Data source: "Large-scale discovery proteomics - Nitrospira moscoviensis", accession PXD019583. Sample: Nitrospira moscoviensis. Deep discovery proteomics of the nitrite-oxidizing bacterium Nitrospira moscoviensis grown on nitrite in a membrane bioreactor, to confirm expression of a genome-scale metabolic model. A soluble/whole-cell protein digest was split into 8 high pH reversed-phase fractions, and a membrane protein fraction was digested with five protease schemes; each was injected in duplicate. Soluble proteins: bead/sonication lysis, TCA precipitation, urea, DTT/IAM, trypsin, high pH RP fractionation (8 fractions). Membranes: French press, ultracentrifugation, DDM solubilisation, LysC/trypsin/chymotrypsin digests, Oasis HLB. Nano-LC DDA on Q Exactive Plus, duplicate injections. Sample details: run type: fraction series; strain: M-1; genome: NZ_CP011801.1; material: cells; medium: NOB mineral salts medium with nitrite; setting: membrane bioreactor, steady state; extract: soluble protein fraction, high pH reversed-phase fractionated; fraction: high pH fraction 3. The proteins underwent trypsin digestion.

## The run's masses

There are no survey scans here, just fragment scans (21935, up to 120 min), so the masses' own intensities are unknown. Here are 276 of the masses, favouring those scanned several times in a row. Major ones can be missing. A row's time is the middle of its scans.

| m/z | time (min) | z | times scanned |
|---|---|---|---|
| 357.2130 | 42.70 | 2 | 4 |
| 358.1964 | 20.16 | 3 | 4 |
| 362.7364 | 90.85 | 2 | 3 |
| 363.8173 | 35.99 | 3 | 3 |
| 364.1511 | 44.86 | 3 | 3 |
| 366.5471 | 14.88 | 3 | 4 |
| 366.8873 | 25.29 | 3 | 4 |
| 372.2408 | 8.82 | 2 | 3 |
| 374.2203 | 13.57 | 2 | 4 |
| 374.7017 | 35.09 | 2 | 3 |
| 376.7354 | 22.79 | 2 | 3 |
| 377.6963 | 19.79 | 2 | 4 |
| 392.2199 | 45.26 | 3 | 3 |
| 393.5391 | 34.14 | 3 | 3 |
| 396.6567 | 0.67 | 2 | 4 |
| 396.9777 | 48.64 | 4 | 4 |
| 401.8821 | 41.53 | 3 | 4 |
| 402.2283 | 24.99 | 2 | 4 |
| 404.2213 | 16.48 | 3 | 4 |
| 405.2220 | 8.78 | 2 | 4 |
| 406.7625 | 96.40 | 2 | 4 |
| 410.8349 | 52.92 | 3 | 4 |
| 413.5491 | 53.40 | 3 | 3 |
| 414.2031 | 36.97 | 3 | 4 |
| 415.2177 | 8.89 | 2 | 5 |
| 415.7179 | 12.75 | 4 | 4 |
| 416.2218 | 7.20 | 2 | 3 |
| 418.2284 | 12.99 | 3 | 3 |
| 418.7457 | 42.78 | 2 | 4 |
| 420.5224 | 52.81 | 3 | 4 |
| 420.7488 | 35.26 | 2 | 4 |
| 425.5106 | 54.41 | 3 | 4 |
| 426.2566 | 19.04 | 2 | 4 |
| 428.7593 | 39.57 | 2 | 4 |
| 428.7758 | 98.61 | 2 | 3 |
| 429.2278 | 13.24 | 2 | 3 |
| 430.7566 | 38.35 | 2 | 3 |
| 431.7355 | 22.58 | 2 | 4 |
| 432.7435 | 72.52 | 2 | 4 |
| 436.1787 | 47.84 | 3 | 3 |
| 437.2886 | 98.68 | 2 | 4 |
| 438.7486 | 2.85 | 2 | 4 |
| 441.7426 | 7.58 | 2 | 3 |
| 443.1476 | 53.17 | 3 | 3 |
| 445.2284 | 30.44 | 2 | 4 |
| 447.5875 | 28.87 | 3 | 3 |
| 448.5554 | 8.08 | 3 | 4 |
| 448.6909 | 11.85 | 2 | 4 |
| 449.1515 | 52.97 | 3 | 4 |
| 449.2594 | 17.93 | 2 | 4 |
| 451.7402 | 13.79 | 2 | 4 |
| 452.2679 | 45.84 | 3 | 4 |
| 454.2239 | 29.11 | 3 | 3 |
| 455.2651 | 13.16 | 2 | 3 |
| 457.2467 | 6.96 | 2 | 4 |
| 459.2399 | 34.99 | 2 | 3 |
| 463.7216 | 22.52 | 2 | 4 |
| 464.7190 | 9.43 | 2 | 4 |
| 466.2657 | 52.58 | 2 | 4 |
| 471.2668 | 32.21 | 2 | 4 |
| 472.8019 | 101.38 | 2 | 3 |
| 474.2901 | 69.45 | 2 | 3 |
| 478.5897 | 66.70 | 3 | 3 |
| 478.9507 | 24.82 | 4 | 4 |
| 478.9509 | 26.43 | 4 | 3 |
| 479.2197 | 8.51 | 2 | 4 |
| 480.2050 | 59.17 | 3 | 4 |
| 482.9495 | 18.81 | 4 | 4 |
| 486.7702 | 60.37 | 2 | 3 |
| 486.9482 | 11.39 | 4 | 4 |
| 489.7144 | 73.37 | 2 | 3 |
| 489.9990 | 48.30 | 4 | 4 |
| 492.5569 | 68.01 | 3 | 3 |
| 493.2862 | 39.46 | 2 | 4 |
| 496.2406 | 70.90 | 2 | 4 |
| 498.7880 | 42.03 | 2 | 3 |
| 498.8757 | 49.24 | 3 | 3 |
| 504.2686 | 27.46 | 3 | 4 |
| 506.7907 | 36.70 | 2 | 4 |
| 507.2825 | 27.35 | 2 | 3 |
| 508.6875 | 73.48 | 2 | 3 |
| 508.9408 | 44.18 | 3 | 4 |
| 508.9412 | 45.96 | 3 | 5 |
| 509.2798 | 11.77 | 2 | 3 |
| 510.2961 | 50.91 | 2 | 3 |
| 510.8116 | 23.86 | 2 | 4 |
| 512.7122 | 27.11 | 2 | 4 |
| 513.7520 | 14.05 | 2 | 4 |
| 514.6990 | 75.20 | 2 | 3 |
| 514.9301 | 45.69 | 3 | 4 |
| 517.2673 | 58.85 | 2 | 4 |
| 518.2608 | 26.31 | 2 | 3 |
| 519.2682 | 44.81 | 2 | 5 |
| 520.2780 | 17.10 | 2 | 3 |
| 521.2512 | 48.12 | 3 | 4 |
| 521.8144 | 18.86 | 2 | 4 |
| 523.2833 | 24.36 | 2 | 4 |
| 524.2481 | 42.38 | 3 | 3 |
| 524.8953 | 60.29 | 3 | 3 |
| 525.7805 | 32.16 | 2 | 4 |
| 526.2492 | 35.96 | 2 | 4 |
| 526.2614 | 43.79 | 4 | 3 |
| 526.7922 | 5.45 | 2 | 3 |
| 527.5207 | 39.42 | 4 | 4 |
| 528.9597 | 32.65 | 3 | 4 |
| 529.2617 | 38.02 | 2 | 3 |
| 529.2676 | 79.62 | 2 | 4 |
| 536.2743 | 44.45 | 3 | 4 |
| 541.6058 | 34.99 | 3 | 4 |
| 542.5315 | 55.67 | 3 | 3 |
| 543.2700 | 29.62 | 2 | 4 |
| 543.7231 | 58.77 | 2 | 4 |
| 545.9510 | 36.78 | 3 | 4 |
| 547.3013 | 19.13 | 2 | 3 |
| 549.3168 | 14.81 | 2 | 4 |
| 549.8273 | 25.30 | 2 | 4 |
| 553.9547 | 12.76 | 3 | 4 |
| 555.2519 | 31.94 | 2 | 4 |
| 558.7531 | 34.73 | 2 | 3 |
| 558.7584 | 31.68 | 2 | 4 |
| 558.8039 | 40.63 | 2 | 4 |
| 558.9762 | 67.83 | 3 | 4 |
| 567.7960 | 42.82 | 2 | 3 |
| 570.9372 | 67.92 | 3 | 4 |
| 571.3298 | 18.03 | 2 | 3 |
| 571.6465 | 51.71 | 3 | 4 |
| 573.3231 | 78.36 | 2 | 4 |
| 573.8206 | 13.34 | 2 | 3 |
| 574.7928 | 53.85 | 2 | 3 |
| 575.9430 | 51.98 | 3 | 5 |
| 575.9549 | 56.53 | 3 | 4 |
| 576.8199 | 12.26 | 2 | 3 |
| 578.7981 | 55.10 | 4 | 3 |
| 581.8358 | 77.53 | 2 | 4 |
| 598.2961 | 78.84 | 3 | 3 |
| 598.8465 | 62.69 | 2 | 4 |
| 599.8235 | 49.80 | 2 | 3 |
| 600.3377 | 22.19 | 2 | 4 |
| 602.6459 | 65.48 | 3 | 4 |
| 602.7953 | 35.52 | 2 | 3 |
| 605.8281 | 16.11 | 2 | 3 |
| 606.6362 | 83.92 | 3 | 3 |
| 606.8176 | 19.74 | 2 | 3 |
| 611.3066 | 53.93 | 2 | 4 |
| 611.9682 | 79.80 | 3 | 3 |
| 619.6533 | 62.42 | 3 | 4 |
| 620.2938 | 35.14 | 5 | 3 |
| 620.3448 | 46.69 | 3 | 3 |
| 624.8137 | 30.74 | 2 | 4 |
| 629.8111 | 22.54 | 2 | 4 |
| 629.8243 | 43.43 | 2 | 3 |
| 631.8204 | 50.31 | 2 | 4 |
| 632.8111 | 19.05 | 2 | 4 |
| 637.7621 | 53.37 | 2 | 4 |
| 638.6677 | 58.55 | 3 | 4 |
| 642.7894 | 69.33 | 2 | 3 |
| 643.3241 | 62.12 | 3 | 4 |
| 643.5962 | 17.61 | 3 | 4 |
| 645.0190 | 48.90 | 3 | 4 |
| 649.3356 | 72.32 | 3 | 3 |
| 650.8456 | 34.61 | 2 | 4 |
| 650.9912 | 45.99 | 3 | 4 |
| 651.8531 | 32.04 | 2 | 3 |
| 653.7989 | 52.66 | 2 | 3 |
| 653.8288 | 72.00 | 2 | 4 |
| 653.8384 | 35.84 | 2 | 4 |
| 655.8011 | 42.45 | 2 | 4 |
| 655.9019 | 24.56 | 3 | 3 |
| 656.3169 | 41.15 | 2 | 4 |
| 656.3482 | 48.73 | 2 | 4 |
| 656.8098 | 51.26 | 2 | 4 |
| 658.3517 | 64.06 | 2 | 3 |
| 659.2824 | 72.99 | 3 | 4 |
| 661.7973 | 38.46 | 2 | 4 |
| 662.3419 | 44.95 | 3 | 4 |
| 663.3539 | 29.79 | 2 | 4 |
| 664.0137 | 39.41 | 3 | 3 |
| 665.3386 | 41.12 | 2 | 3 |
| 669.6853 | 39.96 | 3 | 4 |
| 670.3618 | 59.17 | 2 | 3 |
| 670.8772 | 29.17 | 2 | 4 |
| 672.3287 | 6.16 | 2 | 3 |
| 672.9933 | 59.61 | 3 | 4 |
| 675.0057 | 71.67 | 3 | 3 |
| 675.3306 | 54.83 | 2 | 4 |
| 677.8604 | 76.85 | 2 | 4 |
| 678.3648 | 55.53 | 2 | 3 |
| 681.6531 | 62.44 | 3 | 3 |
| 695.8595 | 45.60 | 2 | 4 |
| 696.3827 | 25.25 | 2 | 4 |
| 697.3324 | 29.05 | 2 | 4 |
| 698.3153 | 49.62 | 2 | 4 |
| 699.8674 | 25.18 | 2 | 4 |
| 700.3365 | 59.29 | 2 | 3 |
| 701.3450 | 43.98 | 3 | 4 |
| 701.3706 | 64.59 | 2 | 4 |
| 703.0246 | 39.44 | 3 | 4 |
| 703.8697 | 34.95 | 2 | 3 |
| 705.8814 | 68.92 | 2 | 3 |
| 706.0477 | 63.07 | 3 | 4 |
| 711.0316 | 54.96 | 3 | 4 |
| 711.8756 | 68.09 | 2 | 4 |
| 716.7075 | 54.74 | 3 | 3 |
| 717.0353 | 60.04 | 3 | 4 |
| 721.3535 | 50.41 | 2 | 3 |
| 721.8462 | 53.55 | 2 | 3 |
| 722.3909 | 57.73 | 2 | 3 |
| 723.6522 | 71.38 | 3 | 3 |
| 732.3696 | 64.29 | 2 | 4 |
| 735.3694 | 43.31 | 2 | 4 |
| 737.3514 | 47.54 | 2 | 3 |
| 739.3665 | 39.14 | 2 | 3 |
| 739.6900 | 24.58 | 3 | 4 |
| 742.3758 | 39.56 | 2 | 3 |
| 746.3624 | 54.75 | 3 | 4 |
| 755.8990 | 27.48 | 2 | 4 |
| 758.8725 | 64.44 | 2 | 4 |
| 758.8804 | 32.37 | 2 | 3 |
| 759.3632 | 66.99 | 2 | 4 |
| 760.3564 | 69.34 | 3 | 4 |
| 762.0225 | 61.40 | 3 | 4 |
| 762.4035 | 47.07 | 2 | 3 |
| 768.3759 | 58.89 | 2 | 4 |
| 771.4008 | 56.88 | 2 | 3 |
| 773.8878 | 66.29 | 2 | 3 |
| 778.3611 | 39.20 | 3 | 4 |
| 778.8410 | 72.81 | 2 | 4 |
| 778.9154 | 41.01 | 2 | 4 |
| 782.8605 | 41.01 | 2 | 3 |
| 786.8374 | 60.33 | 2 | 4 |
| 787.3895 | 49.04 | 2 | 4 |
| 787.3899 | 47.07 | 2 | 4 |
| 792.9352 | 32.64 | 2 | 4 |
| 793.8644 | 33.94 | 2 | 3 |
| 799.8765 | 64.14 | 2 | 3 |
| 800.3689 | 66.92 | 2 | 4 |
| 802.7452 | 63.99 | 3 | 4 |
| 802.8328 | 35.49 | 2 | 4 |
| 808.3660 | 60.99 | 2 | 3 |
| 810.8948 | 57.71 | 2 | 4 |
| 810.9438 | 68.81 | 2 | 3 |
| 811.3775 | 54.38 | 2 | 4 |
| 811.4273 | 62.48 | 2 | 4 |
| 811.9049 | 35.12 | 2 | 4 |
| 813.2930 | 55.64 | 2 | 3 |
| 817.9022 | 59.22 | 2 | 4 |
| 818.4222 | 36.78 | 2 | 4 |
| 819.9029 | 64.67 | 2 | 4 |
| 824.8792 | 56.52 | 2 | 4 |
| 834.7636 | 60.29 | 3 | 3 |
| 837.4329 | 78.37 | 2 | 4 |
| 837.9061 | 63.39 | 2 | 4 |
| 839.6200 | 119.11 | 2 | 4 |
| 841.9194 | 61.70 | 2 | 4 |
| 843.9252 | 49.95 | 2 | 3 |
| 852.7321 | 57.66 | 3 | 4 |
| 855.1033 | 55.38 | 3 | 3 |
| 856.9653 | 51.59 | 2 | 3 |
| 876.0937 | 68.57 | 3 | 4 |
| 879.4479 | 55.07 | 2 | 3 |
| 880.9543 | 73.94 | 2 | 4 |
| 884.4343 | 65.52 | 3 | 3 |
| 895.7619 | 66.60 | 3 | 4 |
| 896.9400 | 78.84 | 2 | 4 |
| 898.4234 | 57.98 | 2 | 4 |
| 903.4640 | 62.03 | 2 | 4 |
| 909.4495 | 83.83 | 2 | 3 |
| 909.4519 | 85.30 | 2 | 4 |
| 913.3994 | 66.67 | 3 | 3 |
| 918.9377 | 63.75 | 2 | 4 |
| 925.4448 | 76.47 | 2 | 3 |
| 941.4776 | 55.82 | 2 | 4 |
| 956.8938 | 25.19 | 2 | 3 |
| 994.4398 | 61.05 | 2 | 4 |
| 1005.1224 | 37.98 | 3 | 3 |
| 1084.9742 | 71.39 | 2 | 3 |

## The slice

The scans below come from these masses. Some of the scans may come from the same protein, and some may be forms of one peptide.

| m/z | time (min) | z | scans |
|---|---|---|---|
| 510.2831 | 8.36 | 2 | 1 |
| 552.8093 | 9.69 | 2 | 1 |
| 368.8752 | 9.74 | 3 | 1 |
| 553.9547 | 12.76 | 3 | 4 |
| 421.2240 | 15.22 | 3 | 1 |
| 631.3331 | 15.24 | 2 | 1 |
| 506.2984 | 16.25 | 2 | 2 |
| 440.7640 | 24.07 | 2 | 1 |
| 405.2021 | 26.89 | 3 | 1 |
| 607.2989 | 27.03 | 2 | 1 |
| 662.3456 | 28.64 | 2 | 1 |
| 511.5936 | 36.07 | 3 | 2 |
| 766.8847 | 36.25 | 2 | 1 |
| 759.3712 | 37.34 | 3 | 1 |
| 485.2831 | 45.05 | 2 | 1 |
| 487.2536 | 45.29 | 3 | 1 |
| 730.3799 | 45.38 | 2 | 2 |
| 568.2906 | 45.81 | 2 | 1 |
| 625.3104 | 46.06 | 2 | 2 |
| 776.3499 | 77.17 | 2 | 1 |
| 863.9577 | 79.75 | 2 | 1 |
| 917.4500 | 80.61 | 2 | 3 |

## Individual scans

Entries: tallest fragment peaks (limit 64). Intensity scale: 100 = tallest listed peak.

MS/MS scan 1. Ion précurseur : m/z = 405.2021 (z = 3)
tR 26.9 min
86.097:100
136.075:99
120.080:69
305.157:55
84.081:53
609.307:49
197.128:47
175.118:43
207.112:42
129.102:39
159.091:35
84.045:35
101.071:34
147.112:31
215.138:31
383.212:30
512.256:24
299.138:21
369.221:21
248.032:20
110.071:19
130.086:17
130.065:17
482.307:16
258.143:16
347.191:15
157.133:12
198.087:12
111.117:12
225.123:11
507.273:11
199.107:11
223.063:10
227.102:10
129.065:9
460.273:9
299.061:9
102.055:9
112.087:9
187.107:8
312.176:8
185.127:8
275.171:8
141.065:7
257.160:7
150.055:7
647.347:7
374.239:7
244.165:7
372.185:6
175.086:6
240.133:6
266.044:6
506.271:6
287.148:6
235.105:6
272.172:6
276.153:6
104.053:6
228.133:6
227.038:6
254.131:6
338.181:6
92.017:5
Best match: ELQSFPEAHR
P(correct): 0.99
From: Phenylalanine--tRNA ligase alpha subunit (pheS, A0A0K2G826)
Peaks accounted for: immonium L/I = 86.097; immonium F = 120.080; y_5^2 = 305.157; y_5 = 609.307; y_1 = 175.118; immonium E-H2O = 84.045; immonium Q = 101.071; a_2 = 215.138; y_3 = 383.212; y_4 = 512.256; immonium H = 110.071; b_2-H2O = 225.123; a_1 = 102.055; immonium R-NH3 = 112.087; y_2 = 312.176

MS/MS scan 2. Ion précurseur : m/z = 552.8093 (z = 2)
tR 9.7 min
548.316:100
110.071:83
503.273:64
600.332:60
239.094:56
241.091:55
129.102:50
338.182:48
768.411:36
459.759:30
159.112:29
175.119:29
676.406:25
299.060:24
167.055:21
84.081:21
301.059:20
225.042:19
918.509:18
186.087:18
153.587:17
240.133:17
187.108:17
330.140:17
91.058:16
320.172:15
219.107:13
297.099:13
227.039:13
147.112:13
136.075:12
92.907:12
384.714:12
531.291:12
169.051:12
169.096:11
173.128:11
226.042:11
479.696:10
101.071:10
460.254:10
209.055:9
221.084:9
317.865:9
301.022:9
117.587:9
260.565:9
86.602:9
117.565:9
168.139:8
Best match: VSGGQKPLYR
P(correct): 0.99
From: Csm6 6H domain-containing protein (NITMOv2_4618, A0A0K2GJ71)
Peaks accounted for: y_4 = 548.316; y_9^2 = 503.273; y_2 = 338.182; y_8^2 = 459.759; a_2 = 159.112; y_1 = 175.119; y_5 = 676.406; immonium K-NH3 = 84.081; y_8 = 918.509; b_2 = 187.108; int SGGQ = 330.140; y_2-H2O = 320.172; immonium Y = 136.075; y_4-NH3 = 531.291; b_2-H2O = 169.096; immonium Q = 101.071

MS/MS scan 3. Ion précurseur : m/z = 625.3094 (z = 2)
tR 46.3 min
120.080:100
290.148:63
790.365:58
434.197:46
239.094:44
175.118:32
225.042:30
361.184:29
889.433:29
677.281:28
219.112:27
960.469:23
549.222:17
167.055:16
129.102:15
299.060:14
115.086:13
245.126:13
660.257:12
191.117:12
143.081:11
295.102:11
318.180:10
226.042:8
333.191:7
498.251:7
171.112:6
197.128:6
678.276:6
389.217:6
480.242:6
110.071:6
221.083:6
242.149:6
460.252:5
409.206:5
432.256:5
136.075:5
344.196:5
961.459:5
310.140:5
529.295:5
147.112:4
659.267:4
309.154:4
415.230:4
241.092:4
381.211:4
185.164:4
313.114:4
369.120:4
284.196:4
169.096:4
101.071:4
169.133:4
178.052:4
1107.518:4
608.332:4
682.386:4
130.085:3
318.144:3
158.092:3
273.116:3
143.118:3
Best match: AAFAVLQDGSDR
P(correct): 0.99
From: Lysine--tRNA ligase (lysU, A0A0K2GCL3)
Peaks accounted for: immonium F = 120.080; b_3 = 290.148; y_7 = 790.365; y_4 = 434.197; y_1 = 175.118; b_4 = 361.184; y_8 = 889.433; y_6 = 677.281; int AF = 219.112; b_10 = 960.469; y_5 = 549.222; a_2 = 115.086; y_6-NH3 = 660.257; int AF-CO = 191.117; b_2 = 143.081; int FAV = 318.180; a_4 = 333.191; int AV = 171.112; int AFAV = 389.217; int LQ = 242.149; b_5 = 460.252; a_5 = 432.256; y_6-H2O = 659.267; int AVL = 284.196; immonium Q = 101.071; y_1-NH3 = 158.092; y_2-NH3 = 273.116; int AV-CO = 143.118

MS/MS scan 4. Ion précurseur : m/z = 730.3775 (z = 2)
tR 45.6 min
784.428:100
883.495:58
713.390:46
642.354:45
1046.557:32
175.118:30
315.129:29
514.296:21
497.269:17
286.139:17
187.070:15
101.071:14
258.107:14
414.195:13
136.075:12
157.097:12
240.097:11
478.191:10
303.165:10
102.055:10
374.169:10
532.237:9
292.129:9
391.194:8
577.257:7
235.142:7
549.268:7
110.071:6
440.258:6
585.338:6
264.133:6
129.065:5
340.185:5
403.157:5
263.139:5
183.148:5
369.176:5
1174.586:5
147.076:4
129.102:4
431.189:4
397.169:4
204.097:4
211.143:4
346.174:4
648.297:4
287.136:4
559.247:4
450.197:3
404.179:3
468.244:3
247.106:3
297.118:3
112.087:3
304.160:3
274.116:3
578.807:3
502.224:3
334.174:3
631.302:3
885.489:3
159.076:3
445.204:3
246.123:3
Best match: VGEQYVAAGAPIER
P(correct): 0.99
From: Phenylalanine--tRNA ligase alpha subunit (pheS, A0A0K2G826)
Peaks accounted for: y_8 = 784.428; y_9 = 883.495; y_7 = 713.390; y_6 = 642.354; y_10 = 1046.557; y_1 = 175.118; int GEQ = 315.129; y_4 = 514.296; y_4-NH3 = 497.269; b_3 = 286.139; int GE = 187.070; immonium Q = 101.071; int EQ = 258.107; b_4 = 414.195; immonium Y = 136.075; b_2 = 157.097; int EQ-H2O = 240.097; int GEQY = 478.191; immonium E = 102.055; int QY = 292.129; int QYV = 391.194; b_5 = 577.257; int YV-CO = 235.142; a_5 = 549.268; y_5 = 585.338; int QY-CO = 264.133; int AG = 129.065; int PIE = 340.185; int YV = 263.139; int PI-CO = 183.148; a_2 = 129.102; b_4-NH3 = 397.169; int PI = 211.143; y_2-NH3 = 287.136; b_5-H2O = 559.247; int GEQ-H2O = 297.118; immonium R-NH3 = 112.087; y_2 = 304.160; y_11-H2O^2 = 578.807; int YVA = 334.174; int GE-CO = 159.076

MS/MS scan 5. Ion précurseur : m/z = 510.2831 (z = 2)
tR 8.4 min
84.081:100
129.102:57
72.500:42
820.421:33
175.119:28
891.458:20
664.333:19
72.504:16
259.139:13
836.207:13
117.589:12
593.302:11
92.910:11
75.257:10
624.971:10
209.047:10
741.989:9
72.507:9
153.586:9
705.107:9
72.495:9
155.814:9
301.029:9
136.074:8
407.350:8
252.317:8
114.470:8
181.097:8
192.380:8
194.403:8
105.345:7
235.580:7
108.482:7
Best match: KAGVAPYGTR
P(correct): 0.99
From: Lysine--tRNA ligase (lysU, A0A0K2GCL3)
Peaks accounted for: immonium K-NH3 = 84.081; y_8 = 820.421; y_1 = 175.119; y_9 = 891.458; y_6 = 664.333; y_2-NH3 = 259.139; y_5 = 593.302; immonium Y = 136.074

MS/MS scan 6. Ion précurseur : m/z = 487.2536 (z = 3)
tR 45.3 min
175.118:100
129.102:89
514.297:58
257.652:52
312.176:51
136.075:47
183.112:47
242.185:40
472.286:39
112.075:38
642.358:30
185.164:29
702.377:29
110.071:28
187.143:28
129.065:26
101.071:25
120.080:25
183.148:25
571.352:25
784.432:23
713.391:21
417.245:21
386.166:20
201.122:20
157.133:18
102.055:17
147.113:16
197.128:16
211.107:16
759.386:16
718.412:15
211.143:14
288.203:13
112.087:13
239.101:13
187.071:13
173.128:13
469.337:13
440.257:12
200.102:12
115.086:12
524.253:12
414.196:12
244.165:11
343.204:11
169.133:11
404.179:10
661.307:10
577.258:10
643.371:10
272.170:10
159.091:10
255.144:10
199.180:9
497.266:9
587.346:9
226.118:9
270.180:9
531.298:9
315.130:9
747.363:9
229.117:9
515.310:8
The same neutral mass as scan 4, at another charge and at about the same time. Recurring here: scan 4's b_4, b_5, y_1, y_4, y_6, y_7 and y_8.
Best match: VGEQYVAAGAPIER
P(correct): 0.98
From: Phenylalanine--tRNA ligase alpha subunit (pheS, A0A0K2G826)
Peaks accounted for: y_1 = 175.118; a_2 = 129.102; y_4 = 514.297; y_4^2 = 257.652; immonium Y = 136.075; y_6 = 642.358; immonium Q = 101.071; y_8 = 784.432; y_7 = 713.391; y_3 = 417.245; immonium E = 102.055; immonium R-NH3 = 112.087; int AAG = 200.102; b_4 = 414.196; b_5 = 577.258; y_4-NH3 = 497.266; int GAP = 226.118; int GEQ = 315.130; b_7 = 747.363

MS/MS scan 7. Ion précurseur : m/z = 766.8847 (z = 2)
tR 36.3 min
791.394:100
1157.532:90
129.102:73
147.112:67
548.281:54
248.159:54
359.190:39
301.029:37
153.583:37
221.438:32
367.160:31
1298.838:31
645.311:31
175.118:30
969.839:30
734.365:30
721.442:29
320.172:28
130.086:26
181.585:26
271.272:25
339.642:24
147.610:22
Best match: YRLDVSGPPGDQTK
P(correct): 0.90
From: Outer membrane lipoprotein-sorting protein (NITMOv2_1466, A0A0K2GAB4)
Peaks accounted for: b_7 = 791.394; y_1-H2O = 129.102; y_1 = 147.112; b_4 = 548.281; y_2 = 248.159; y_3-NH3 = 359.190; int PPGD = 367.160; y_6 = 645.311; b_2 = 320.172; y_1-NH3 = 130.086

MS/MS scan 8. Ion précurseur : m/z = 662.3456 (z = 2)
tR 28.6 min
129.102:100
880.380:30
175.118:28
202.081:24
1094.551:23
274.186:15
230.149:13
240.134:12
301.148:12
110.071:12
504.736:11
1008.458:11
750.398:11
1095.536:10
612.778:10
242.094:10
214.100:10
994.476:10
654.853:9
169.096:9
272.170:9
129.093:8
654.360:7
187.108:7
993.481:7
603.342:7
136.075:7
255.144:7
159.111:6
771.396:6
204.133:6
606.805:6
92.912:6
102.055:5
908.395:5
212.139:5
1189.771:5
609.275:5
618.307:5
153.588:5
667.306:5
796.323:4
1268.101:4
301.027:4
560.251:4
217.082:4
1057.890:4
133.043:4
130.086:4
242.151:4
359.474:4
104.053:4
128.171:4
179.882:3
Best match: TKTNEFTVEVR
P(correct): 0.99
From: Lysine--tRNA ligase (lysU, A0A0K2GCL3)
Peaks accounted for: y_1 = 175.118; y_9 = 1094.551; y_2 = 274.186; b_2 = 230.149; y_8 = 993.481; y_5 = 603.342; immonium E = 102.055; b_2-H2O = 212.139

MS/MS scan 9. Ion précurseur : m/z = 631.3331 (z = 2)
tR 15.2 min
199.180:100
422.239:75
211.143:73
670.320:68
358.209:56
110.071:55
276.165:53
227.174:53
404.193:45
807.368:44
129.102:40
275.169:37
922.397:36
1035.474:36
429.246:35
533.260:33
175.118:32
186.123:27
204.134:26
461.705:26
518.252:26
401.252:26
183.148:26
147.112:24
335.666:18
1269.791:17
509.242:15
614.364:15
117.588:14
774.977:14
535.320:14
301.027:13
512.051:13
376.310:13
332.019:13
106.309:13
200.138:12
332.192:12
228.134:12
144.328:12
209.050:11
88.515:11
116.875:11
Best match: LILDHHQETR
P(correct): 0.99
From: Transporter (NITMOv2_1616, A0A0K2GAS0)
Peaks accounted for: a_2 = 199.180; y_5 = 670.320; immonium H = 110.071; y_2 = 276.165; b_2 = 227.174; y_6^2 = 404.193; y_6 = 807.368; y_7 = 922.397; y_8 = 1035.474; y_4 = 533.260; y_1 = 175.118; y_7^2 = 461.705; y_8^2 = 518.252; y_5^2 = 335.666; y_8-H2O^2 = 509.242

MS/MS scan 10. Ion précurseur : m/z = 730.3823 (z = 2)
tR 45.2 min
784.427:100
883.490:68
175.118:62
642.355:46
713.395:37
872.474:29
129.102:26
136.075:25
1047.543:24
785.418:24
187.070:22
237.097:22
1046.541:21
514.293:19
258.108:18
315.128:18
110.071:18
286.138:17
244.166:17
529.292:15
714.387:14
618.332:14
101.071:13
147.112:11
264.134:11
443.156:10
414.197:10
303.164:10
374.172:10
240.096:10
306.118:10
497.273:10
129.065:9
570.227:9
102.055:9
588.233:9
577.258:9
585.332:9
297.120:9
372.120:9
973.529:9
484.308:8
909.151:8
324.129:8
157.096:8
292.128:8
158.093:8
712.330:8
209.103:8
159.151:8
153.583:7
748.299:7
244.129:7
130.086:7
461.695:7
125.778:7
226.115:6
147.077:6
The same precursor as scan 4 and at about the same time. The peaks in common include scan 4's b_5, y_1, y_4, y_5, y_6, y_7, y_8 and y_9.
Best match: VGEQYVAAGAPIER
P(correct): 0.90
From: Phenylalanine--tRNA ligase alpha subunit (pheS, A0A0K2G826)
Peaks accounted for: y_8 = 784.427; y_9 = 883.490; y_1 = 175.118; y_6 = 642.355; y_7 = 713.395; a_2 = 129.102; immonium Y = 136.075; int GE = 187.070; y_4 = 514.293; int EQ = 258.108; int GEQ = 315.128; b_3 = 286.138; immonium Q = 101.071; int QY-CO = 264.134; b_4 = 414.197; int EQ-H2O = 240.096; y_4-NH3 = 497.273; int AG = 129.065; immonium E = 102.055; b_5 = 577.258; y_5 = 585.332; int GEQ-H2O = 297.120; b_2 = 157.096; int QY = 292.128; y_1-NH3 = 158.093; int GAP = 226.115

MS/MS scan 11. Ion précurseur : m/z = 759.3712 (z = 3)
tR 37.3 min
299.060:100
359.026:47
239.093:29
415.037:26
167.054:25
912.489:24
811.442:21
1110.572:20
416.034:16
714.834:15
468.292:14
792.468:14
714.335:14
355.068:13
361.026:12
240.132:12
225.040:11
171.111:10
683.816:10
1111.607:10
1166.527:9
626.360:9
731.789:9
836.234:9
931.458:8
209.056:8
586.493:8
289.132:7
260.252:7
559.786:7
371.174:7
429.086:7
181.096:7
Best match: SSGKHDIYYNPTTGQSAPVPR selected as M+1
P(correct): 0.80
Competing matches: SSGKHDIYYN(deam)PTTGQSAPVPR 0.05
From: YcfA family protein (NITMOv2_2258, A0A0K2GCT3)
Fragments explained for the leading candidate: y_9 = 912.489; y_8 = 811.442; y_4 = 468.292; y_6 = 626.360

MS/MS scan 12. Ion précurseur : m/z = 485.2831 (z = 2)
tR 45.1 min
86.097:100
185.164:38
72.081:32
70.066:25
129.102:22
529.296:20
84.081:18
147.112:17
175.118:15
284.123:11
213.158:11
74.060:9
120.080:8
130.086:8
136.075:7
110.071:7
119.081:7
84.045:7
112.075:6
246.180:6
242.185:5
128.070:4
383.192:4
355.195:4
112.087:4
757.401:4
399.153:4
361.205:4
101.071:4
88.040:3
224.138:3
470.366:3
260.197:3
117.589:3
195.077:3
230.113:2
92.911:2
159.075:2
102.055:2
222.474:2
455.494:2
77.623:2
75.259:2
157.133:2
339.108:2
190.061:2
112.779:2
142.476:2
Best match: LVLDPADVK
P(correct): 0.98
From: Csm6 6H domain-containing protein (NITMOv2_4618, A0A0K2GJ71)
Peaks accounted for: immonium L/I = 86.097; a_2 = 185.164; immonium V = 72.081; immonium P = 70.066; y_1-H2O = 129.102; y_5 = 529.296; immonium K-NH3 = 84.081; y_1 = 147.112; int DPA = 284.123; b_2 = 213.158; y_1-NH3 = 130.086; y_2 = 246.180; int PADV = 383.192; y_7 = 757.401; y_3 = 361.205; immonium D = 88.040

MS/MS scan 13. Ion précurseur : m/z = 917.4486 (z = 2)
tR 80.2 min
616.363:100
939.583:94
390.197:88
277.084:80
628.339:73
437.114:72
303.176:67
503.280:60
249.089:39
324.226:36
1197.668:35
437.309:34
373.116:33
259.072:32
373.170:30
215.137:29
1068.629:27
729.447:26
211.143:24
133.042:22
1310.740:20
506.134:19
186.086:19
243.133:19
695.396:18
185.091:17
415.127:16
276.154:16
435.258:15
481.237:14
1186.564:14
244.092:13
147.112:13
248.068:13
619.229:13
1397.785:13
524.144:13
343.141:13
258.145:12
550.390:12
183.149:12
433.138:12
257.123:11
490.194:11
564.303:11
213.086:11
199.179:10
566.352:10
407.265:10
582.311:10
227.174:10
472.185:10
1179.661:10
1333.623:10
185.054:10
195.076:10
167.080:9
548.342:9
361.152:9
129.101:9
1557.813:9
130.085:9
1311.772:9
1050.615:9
Best match: EIANAFSELNDPLDQR selected as M+2
P(correct): 0.55
Competing matches: other 0.45
From: Lysine--tRNA ligase (lysU, A0A0K2GCL3), if the peptide is right
Peaks accounted for: y_5 = 628.339; y_2 = 303.176; a_2 = 215.137; b_2 = 243.133; b_5-H2O = 481.237; y_10 = 1186.564; y_11 = 1333.623

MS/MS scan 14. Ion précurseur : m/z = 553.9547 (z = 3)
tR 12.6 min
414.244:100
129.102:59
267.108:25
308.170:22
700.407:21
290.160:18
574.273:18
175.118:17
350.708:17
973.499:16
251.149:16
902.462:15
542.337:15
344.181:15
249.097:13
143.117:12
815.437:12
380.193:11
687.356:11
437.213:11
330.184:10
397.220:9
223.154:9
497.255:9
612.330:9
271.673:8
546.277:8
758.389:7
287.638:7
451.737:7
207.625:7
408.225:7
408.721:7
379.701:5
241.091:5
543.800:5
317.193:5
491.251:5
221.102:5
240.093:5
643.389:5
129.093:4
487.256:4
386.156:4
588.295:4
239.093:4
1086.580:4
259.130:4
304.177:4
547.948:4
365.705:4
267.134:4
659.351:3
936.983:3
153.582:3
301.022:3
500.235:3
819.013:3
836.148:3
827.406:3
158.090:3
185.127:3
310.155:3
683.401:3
Best match: not identified

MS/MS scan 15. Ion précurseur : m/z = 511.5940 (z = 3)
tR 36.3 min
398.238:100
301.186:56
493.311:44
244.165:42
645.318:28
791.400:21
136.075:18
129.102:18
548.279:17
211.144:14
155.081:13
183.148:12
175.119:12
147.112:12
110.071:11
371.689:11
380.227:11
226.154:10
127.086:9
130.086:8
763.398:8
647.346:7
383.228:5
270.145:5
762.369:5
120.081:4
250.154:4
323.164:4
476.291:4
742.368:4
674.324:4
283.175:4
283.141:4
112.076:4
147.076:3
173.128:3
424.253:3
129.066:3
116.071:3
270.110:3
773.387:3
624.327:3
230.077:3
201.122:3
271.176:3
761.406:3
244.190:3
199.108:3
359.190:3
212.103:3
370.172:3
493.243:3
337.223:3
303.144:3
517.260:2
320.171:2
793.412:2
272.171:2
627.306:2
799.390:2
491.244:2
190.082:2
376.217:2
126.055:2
The same neutral mass as scan 7, at another charge and at about the same time. The peaks in common include scan 7's b_2, b_4, b_7, y_1 and y_6.
Best match: YRLDVSGPPGDQTK
P(correct): 0.99
From: Outer membrane lipoprotein-sorting protein (NITMOv2_1466, A0A0K2GAB4)
Peaks accounted for: y_6 = 645.318; b_7 = 791.400; immonium Y = 136.075; y_1-H2O = 129.102; b_4 = 548.279; y_1 = 147.112; y_7^2 = 371.689; y_1-NH3 = 130.086; b_5 = 647.346; y_6^2 = 323.164; y_7 = 742.368; y_2-NH3^2 = 116.071; b_7-H2O = 773.387; y_3-NH3 = 359.190; y_10^2 = 493.243; b_2-NH3 = 303.144; b_2 = 320.171; y_6-H2O = 627.306; y_8 = 799.390; y_4 = 491.244; y_3 = 376.217

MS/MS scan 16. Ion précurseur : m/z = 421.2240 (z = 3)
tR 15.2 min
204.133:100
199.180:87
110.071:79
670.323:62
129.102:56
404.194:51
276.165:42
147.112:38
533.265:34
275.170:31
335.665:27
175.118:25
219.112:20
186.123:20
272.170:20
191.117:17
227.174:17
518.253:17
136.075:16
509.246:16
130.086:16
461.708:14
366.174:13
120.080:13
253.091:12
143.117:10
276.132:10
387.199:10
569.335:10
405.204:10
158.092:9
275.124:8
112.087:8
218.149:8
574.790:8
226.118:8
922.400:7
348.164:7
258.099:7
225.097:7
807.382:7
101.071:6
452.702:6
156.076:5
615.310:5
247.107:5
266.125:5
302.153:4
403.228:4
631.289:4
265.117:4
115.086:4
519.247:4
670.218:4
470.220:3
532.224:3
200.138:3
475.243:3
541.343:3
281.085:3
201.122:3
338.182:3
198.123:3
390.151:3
The same neutral mass as scan 9, at another charge and at about the same time. Recurring here: that scan's y_4, y_5, y_5^2, y_6, y_6^2, y_7, y_7^2 and y_8^2.
Best match: LILDHHQETR
P(correct): 0.99
From: Transporter (NITMOv2_1616, A0A0K2GAS0)
Peaks accounted for: a_2 = 199.180; immonium H = 110.071; y_5 = 670.323; y_6^2 = 404.194; y_2 = 276.165; y_4 = 533.265; y_5^2 = 335.665; y_1 = 175.118; b_2 = 227.174; y_8^2 = 518.253; y_8-H2O^2 = 509.246; y_7^2 = 461.708; int LDH = 366.174; int DH = 253.091; y_3-H2O = 387.199; y_3 = 405.204; y_1-NH3 = 158.092; int HH = 275.124; immonium R-NH3 = 112.087; y_9^2 = 574.790; y_7 = 922.400; int DH-CO = 225.097; y_6 = 807.382; immonium Q = 101.071; y_7-H2O^2 = 452.702; int HQ = 266.125; int HHQE = 532.224; int DHH = 390.151

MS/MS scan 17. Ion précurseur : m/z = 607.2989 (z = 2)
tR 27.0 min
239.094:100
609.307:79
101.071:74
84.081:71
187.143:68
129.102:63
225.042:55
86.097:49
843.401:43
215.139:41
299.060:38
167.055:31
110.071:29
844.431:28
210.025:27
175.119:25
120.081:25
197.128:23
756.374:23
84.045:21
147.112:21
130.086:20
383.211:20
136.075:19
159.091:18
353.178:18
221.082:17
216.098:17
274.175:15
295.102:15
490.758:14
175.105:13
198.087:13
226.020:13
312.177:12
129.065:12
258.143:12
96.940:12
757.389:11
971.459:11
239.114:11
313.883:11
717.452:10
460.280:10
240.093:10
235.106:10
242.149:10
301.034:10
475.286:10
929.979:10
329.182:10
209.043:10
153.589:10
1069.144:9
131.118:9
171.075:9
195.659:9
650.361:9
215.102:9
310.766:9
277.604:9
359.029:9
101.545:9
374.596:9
Same neutral mass as scan 1, at another charge and at about the same time. Recurring here: that scan's y_1, y_2, y_3 and y_5.
Best match: ELQSFPEAHR
P(correct): 0.99
From: Phenylalanine--tRNA ligase alpha subunit (pheS, A0A0K2G826)
Peaks accounted for: y_5 = 609.307; immonium Q = 101.071; immonium L/I = 86.097; y_7 = 843.401; a_2 = 215.139; immonium H = 110.071; y_1 = 175.119; immonium F = 120.081; y_6 = 756.374; immonium E-H2O = 84.045; y_3 = 383.211; b_3-H2O = 353.178; y_2 = 312.177; y_8 = 971.459; int LQS = 329.182

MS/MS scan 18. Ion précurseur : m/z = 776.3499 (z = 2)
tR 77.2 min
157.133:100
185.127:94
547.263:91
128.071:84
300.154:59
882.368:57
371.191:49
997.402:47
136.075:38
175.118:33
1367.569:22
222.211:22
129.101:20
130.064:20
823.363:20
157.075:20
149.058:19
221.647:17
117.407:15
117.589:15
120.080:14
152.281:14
Best match: ALADLADGYDGWER
P(correct): 0.90
From: Csm6 6H domain-containing protein (NITMOv2_4618, A0A0K2GJ71)
Peaks accounted for: a_2 = 157.133; b_2 = 185.127; y_4 = 547.263; int LAD = 300.154; y_7 = 882.368; b_4 = 371.191; y_8 = 997.402; immonium Y = 136.075; y_1 = 175.118; y_12 = 1367.569

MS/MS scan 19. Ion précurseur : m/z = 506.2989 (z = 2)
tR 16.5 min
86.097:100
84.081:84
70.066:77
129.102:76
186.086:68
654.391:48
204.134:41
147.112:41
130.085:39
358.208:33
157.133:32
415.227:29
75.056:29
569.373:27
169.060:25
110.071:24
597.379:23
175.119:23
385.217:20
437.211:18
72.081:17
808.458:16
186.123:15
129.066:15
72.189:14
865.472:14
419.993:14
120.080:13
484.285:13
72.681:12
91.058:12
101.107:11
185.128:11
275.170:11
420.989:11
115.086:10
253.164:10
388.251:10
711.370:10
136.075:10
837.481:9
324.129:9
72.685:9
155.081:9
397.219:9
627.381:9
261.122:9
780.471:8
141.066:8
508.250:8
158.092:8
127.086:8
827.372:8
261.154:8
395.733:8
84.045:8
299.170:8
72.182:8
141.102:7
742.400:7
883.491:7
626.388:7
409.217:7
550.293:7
Best match: IRDVIGPGGK
P(correct): 0.99
From: Polyribonucleotide nucleotidyltransferase (pnp, A0A0K2GJQ2)
Peaks accounted for: immonium L/I = 86.097; immonium K-NH3 = 84.081; immonium P = 70.066; y_1-H2O = 129.102; b_6 = 654.391; y_2 = 204.134; y_1 = 147.112; y_1-NH3 = 130.085; y_4 = 358.208; y_5 = 415.227; b_3 = 385.217; immonium V = 72.081; b_8 = 808.458; y_2-H2O = 186.123; b_4 = 484.285; immonium K = 101.107; b_2-NH3 = 253.164; int GP = 155.081; y_7 = 627.381; a_8 = 780.471; int GP-CO = 127.086; y_3 = 261.154; b_8-H2O^2 = 395.733; y_8 = 742.400

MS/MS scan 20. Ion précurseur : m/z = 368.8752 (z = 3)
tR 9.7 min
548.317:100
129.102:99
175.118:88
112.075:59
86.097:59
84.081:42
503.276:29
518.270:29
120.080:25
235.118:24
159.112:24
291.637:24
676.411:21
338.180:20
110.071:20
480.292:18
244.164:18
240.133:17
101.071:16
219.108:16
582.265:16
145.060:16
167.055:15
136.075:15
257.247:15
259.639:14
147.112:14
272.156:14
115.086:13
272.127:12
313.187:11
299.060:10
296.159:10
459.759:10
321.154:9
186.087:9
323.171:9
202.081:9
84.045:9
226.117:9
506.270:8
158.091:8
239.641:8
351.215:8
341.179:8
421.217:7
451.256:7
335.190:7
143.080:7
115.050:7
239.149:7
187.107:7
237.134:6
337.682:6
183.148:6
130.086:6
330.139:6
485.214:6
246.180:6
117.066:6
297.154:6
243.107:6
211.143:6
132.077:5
Same neutral mass as scan 2, at another charge and at about the same time. The peaks in common include that scan's b_2, y_1, y_2, y_4, y_5, y_8^2 and y_9^2.
Best match: VSGGQKPLYR
P(correct): 0.99
From: Csm6 6H domain-containing protein (NITMOv2_4618, A0A0K2GJ71)
Peaks accounted for: y_4 = 548.317; y_1 = 175.118; immonium L/I = 86.097; immonium K-NH3 = 84.081; y_9^2 = 503.276; a_2 = 159.112; y_5 = 676.411; y_2 = 338.180; immonium Q = 101.071; immonium Y = 136.075; y_8^2 = 459.759; y_2-NH3 = 321.154; int SGG = 202.081; immonium Q-NH3 = 84.045; b_3-H2O = 226.117; y_1-NH3 = 158.091; b_2 = 187.107; int SGGQ = 330.139; int GGQ = 243.107

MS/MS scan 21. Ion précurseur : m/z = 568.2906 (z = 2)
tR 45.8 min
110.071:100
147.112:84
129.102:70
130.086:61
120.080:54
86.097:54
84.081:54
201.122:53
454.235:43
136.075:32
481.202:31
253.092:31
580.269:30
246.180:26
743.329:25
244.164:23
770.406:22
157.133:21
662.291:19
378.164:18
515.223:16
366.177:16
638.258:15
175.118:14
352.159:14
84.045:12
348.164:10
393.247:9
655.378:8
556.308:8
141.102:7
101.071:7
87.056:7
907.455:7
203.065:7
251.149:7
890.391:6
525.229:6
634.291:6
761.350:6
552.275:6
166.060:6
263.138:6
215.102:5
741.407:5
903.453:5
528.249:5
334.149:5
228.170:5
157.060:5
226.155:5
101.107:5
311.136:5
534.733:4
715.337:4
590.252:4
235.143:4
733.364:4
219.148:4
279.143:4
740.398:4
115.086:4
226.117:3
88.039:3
Best match: DIHDVYFVK
P(correct): 0.99
From: Phenylalanine--tRNA ligase alpha subunit (pheS, A0A0K2G826)
Peaks accounted for: immonium H = 110.071; y_1 = 147.112; y_1-H2O = 129.102; y_1-NH3 = 130.086; immonium F = 120.080; immonium L/I = 86.097; immonium K-NH3 = 84.081; a_2 = 201.122; y_7^2 = 454.235; immonium Y = 136.075; b_4 = 481.202; int HD = 253.092; b_5 = 580.269; y_2 = 246.180; b_6 = 743.329; y_6 = 770.406; int DVY = 378.164; int HDVY = 515.223; b_3 = 366.177; int HDV = 352.159; b_3-H2O = 348.164; y_3 = 393.247; y_5 = 655.378; y_4 = 556.308; y_7 = 907.455; int IH = 251.149; b_7 = 890.391; int DVYF = 525.229; a_5 = 552.275; int VY = 263.138; int DV = 215.102; y_2-H2O = 228.170; immonium K = 101.107; int YF = 311.136; a_6 = 715.337; int VY-CO = 235.143; a_1 = 88.039

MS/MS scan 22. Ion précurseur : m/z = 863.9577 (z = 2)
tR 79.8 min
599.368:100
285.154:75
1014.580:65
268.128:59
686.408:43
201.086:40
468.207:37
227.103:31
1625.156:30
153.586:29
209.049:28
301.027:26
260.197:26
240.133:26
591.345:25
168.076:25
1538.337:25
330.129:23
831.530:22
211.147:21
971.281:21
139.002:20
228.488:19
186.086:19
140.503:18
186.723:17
Best match: QGVAEEVSQLSPELLK
P(correct): 0.90
From: Phenylalanine--tRNA ligase alpha subunit (pheS, A0A0K2G826)
Peaks accounted for: y_5 = 599.368; b_3 = 285.154; y_9 = 1014.580; b_3-NH3 = 268.128; y_6 = 686.408; int AE = 201.086; b_5-NH3 = 468.207; int PE = 227.103; y_2 = 260.197; b_2-H2O = 168.076; int AEE = 330.129; b_2 = 186.086

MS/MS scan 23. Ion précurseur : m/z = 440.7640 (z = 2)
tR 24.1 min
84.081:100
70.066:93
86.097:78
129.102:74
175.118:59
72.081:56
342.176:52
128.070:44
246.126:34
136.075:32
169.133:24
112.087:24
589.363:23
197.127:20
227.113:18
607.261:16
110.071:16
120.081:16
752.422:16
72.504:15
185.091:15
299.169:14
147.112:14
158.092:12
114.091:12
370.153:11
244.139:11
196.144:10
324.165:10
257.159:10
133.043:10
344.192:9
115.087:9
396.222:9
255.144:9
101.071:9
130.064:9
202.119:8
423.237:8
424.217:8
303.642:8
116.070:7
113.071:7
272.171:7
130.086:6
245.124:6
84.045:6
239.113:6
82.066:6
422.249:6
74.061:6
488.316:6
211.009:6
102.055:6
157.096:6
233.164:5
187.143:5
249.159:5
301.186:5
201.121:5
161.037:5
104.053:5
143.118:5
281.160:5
Best match: KYTISLR
P(correct): 0.95
From: Phenylalanine--tRNA ligase alpha subunit (pheS, A0A0K2G826)
Peaks accounted for: immonium K-NH3 = 84.081; immonium L/I = 86.097; y_1 = 175.118; immonium Y = 136.075; immonium R-NH3 = 112.087; y_5 = 589.363; y_6 = 752.422; y_1-NH3 = 158.092; immonium T = 74.061; y_4 = 488.316

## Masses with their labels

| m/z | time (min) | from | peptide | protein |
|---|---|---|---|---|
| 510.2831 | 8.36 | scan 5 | KAGVAPYGTR | lysU |
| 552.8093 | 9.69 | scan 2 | VSGGQKPLYR | Csm6 6H domain-containing protein (A0A0K2GJ71) |
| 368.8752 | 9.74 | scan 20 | VSGGQKPLYR | Csm6 6H domain-containing protein (A0A0K2GJ71) |
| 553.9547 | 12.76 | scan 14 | not assigned | - |
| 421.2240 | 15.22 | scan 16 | LILDHHQETR | Transporter (A0A0K2GAS0) |
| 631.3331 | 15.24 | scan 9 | LILDHHQETR | Transporter (A0A0K2GAS0) |
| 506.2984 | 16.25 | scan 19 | IRDVIGPGGK | pnp |
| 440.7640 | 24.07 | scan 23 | KYTISLR | pheS |
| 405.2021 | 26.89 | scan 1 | ELQSFPEAHR | pheS |
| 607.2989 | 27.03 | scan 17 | ELQSFPEAHR | pheS |
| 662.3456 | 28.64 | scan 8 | TKTNEFTVEVR | lysU |
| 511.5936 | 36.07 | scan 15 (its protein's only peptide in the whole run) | YRLDVSGPPGDQTK | Outer membrane lipoprotein-sorting protein (A0A0K2GAB4) (rests on one peptide) |
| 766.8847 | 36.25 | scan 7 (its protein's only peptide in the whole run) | YRLDVSGPPGDQTK | Outer membrane lipoprotein-sorting protein (A0A0K2GAB4) (rests on one peptide) |
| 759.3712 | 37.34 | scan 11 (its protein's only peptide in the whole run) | SSGKHDIYYNPTTGQSAPVPR selected as M+1 (uncertain) | YcfA family protein (A0A0K2GCT3) (rests on one peptide) |
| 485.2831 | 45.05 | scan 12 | LVLDPADVK | Csm6 6H domain-containing protein (A0A0K2GJ71) |
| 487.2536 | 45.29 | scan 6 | VGEQYVAAGAPIER | pheS |
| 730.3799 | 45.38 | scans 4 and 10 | VGEQYVAAGAPIER | pheS |
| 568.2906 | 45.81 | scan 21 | DIHDVYFVK | pheS |
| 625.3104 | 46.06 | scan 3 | AAFAVLQDGSDR | lysU |
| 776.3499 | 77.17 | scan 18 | ALADLADGYDGWER | Csm6 6H domain-containing protein (A0A0K2GJ71) |
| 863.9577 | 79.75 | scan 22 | QGVAEEVSQLSPELLK | pheS |
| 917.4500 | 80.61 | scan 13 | EIANAFSELNDPLDQR selected as M+2 (uncertain) | lysU, if the peptide is right |

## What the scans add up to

- Scans 1, 4, 6, 10, 17, 21, 22 and 23: 5 peptides of Phenylalanine--tRNA ligase alpha subunit (pheS, A0A0K2G826). These scans cover residues 75-88, 166-175, 218-233, 244-250 and 306-314 of its 521 residues.
- Scans 2, 12, 18 and 20: 3 peptides of Csm6 6H domain-containing protein (NITMOv2_4618, A0A0K2GJ71). These scans cover residues 186-209 and 255-263 of its 418 residues.
- Scans 3, 5 and 8: 3 peptides of Lysine--tRNA ligase (lysU, A0A0K2GCL3). These scans cover residues 20-29, 73-84 and 120-130 of its 494 residues. Scan 13 may belong here too.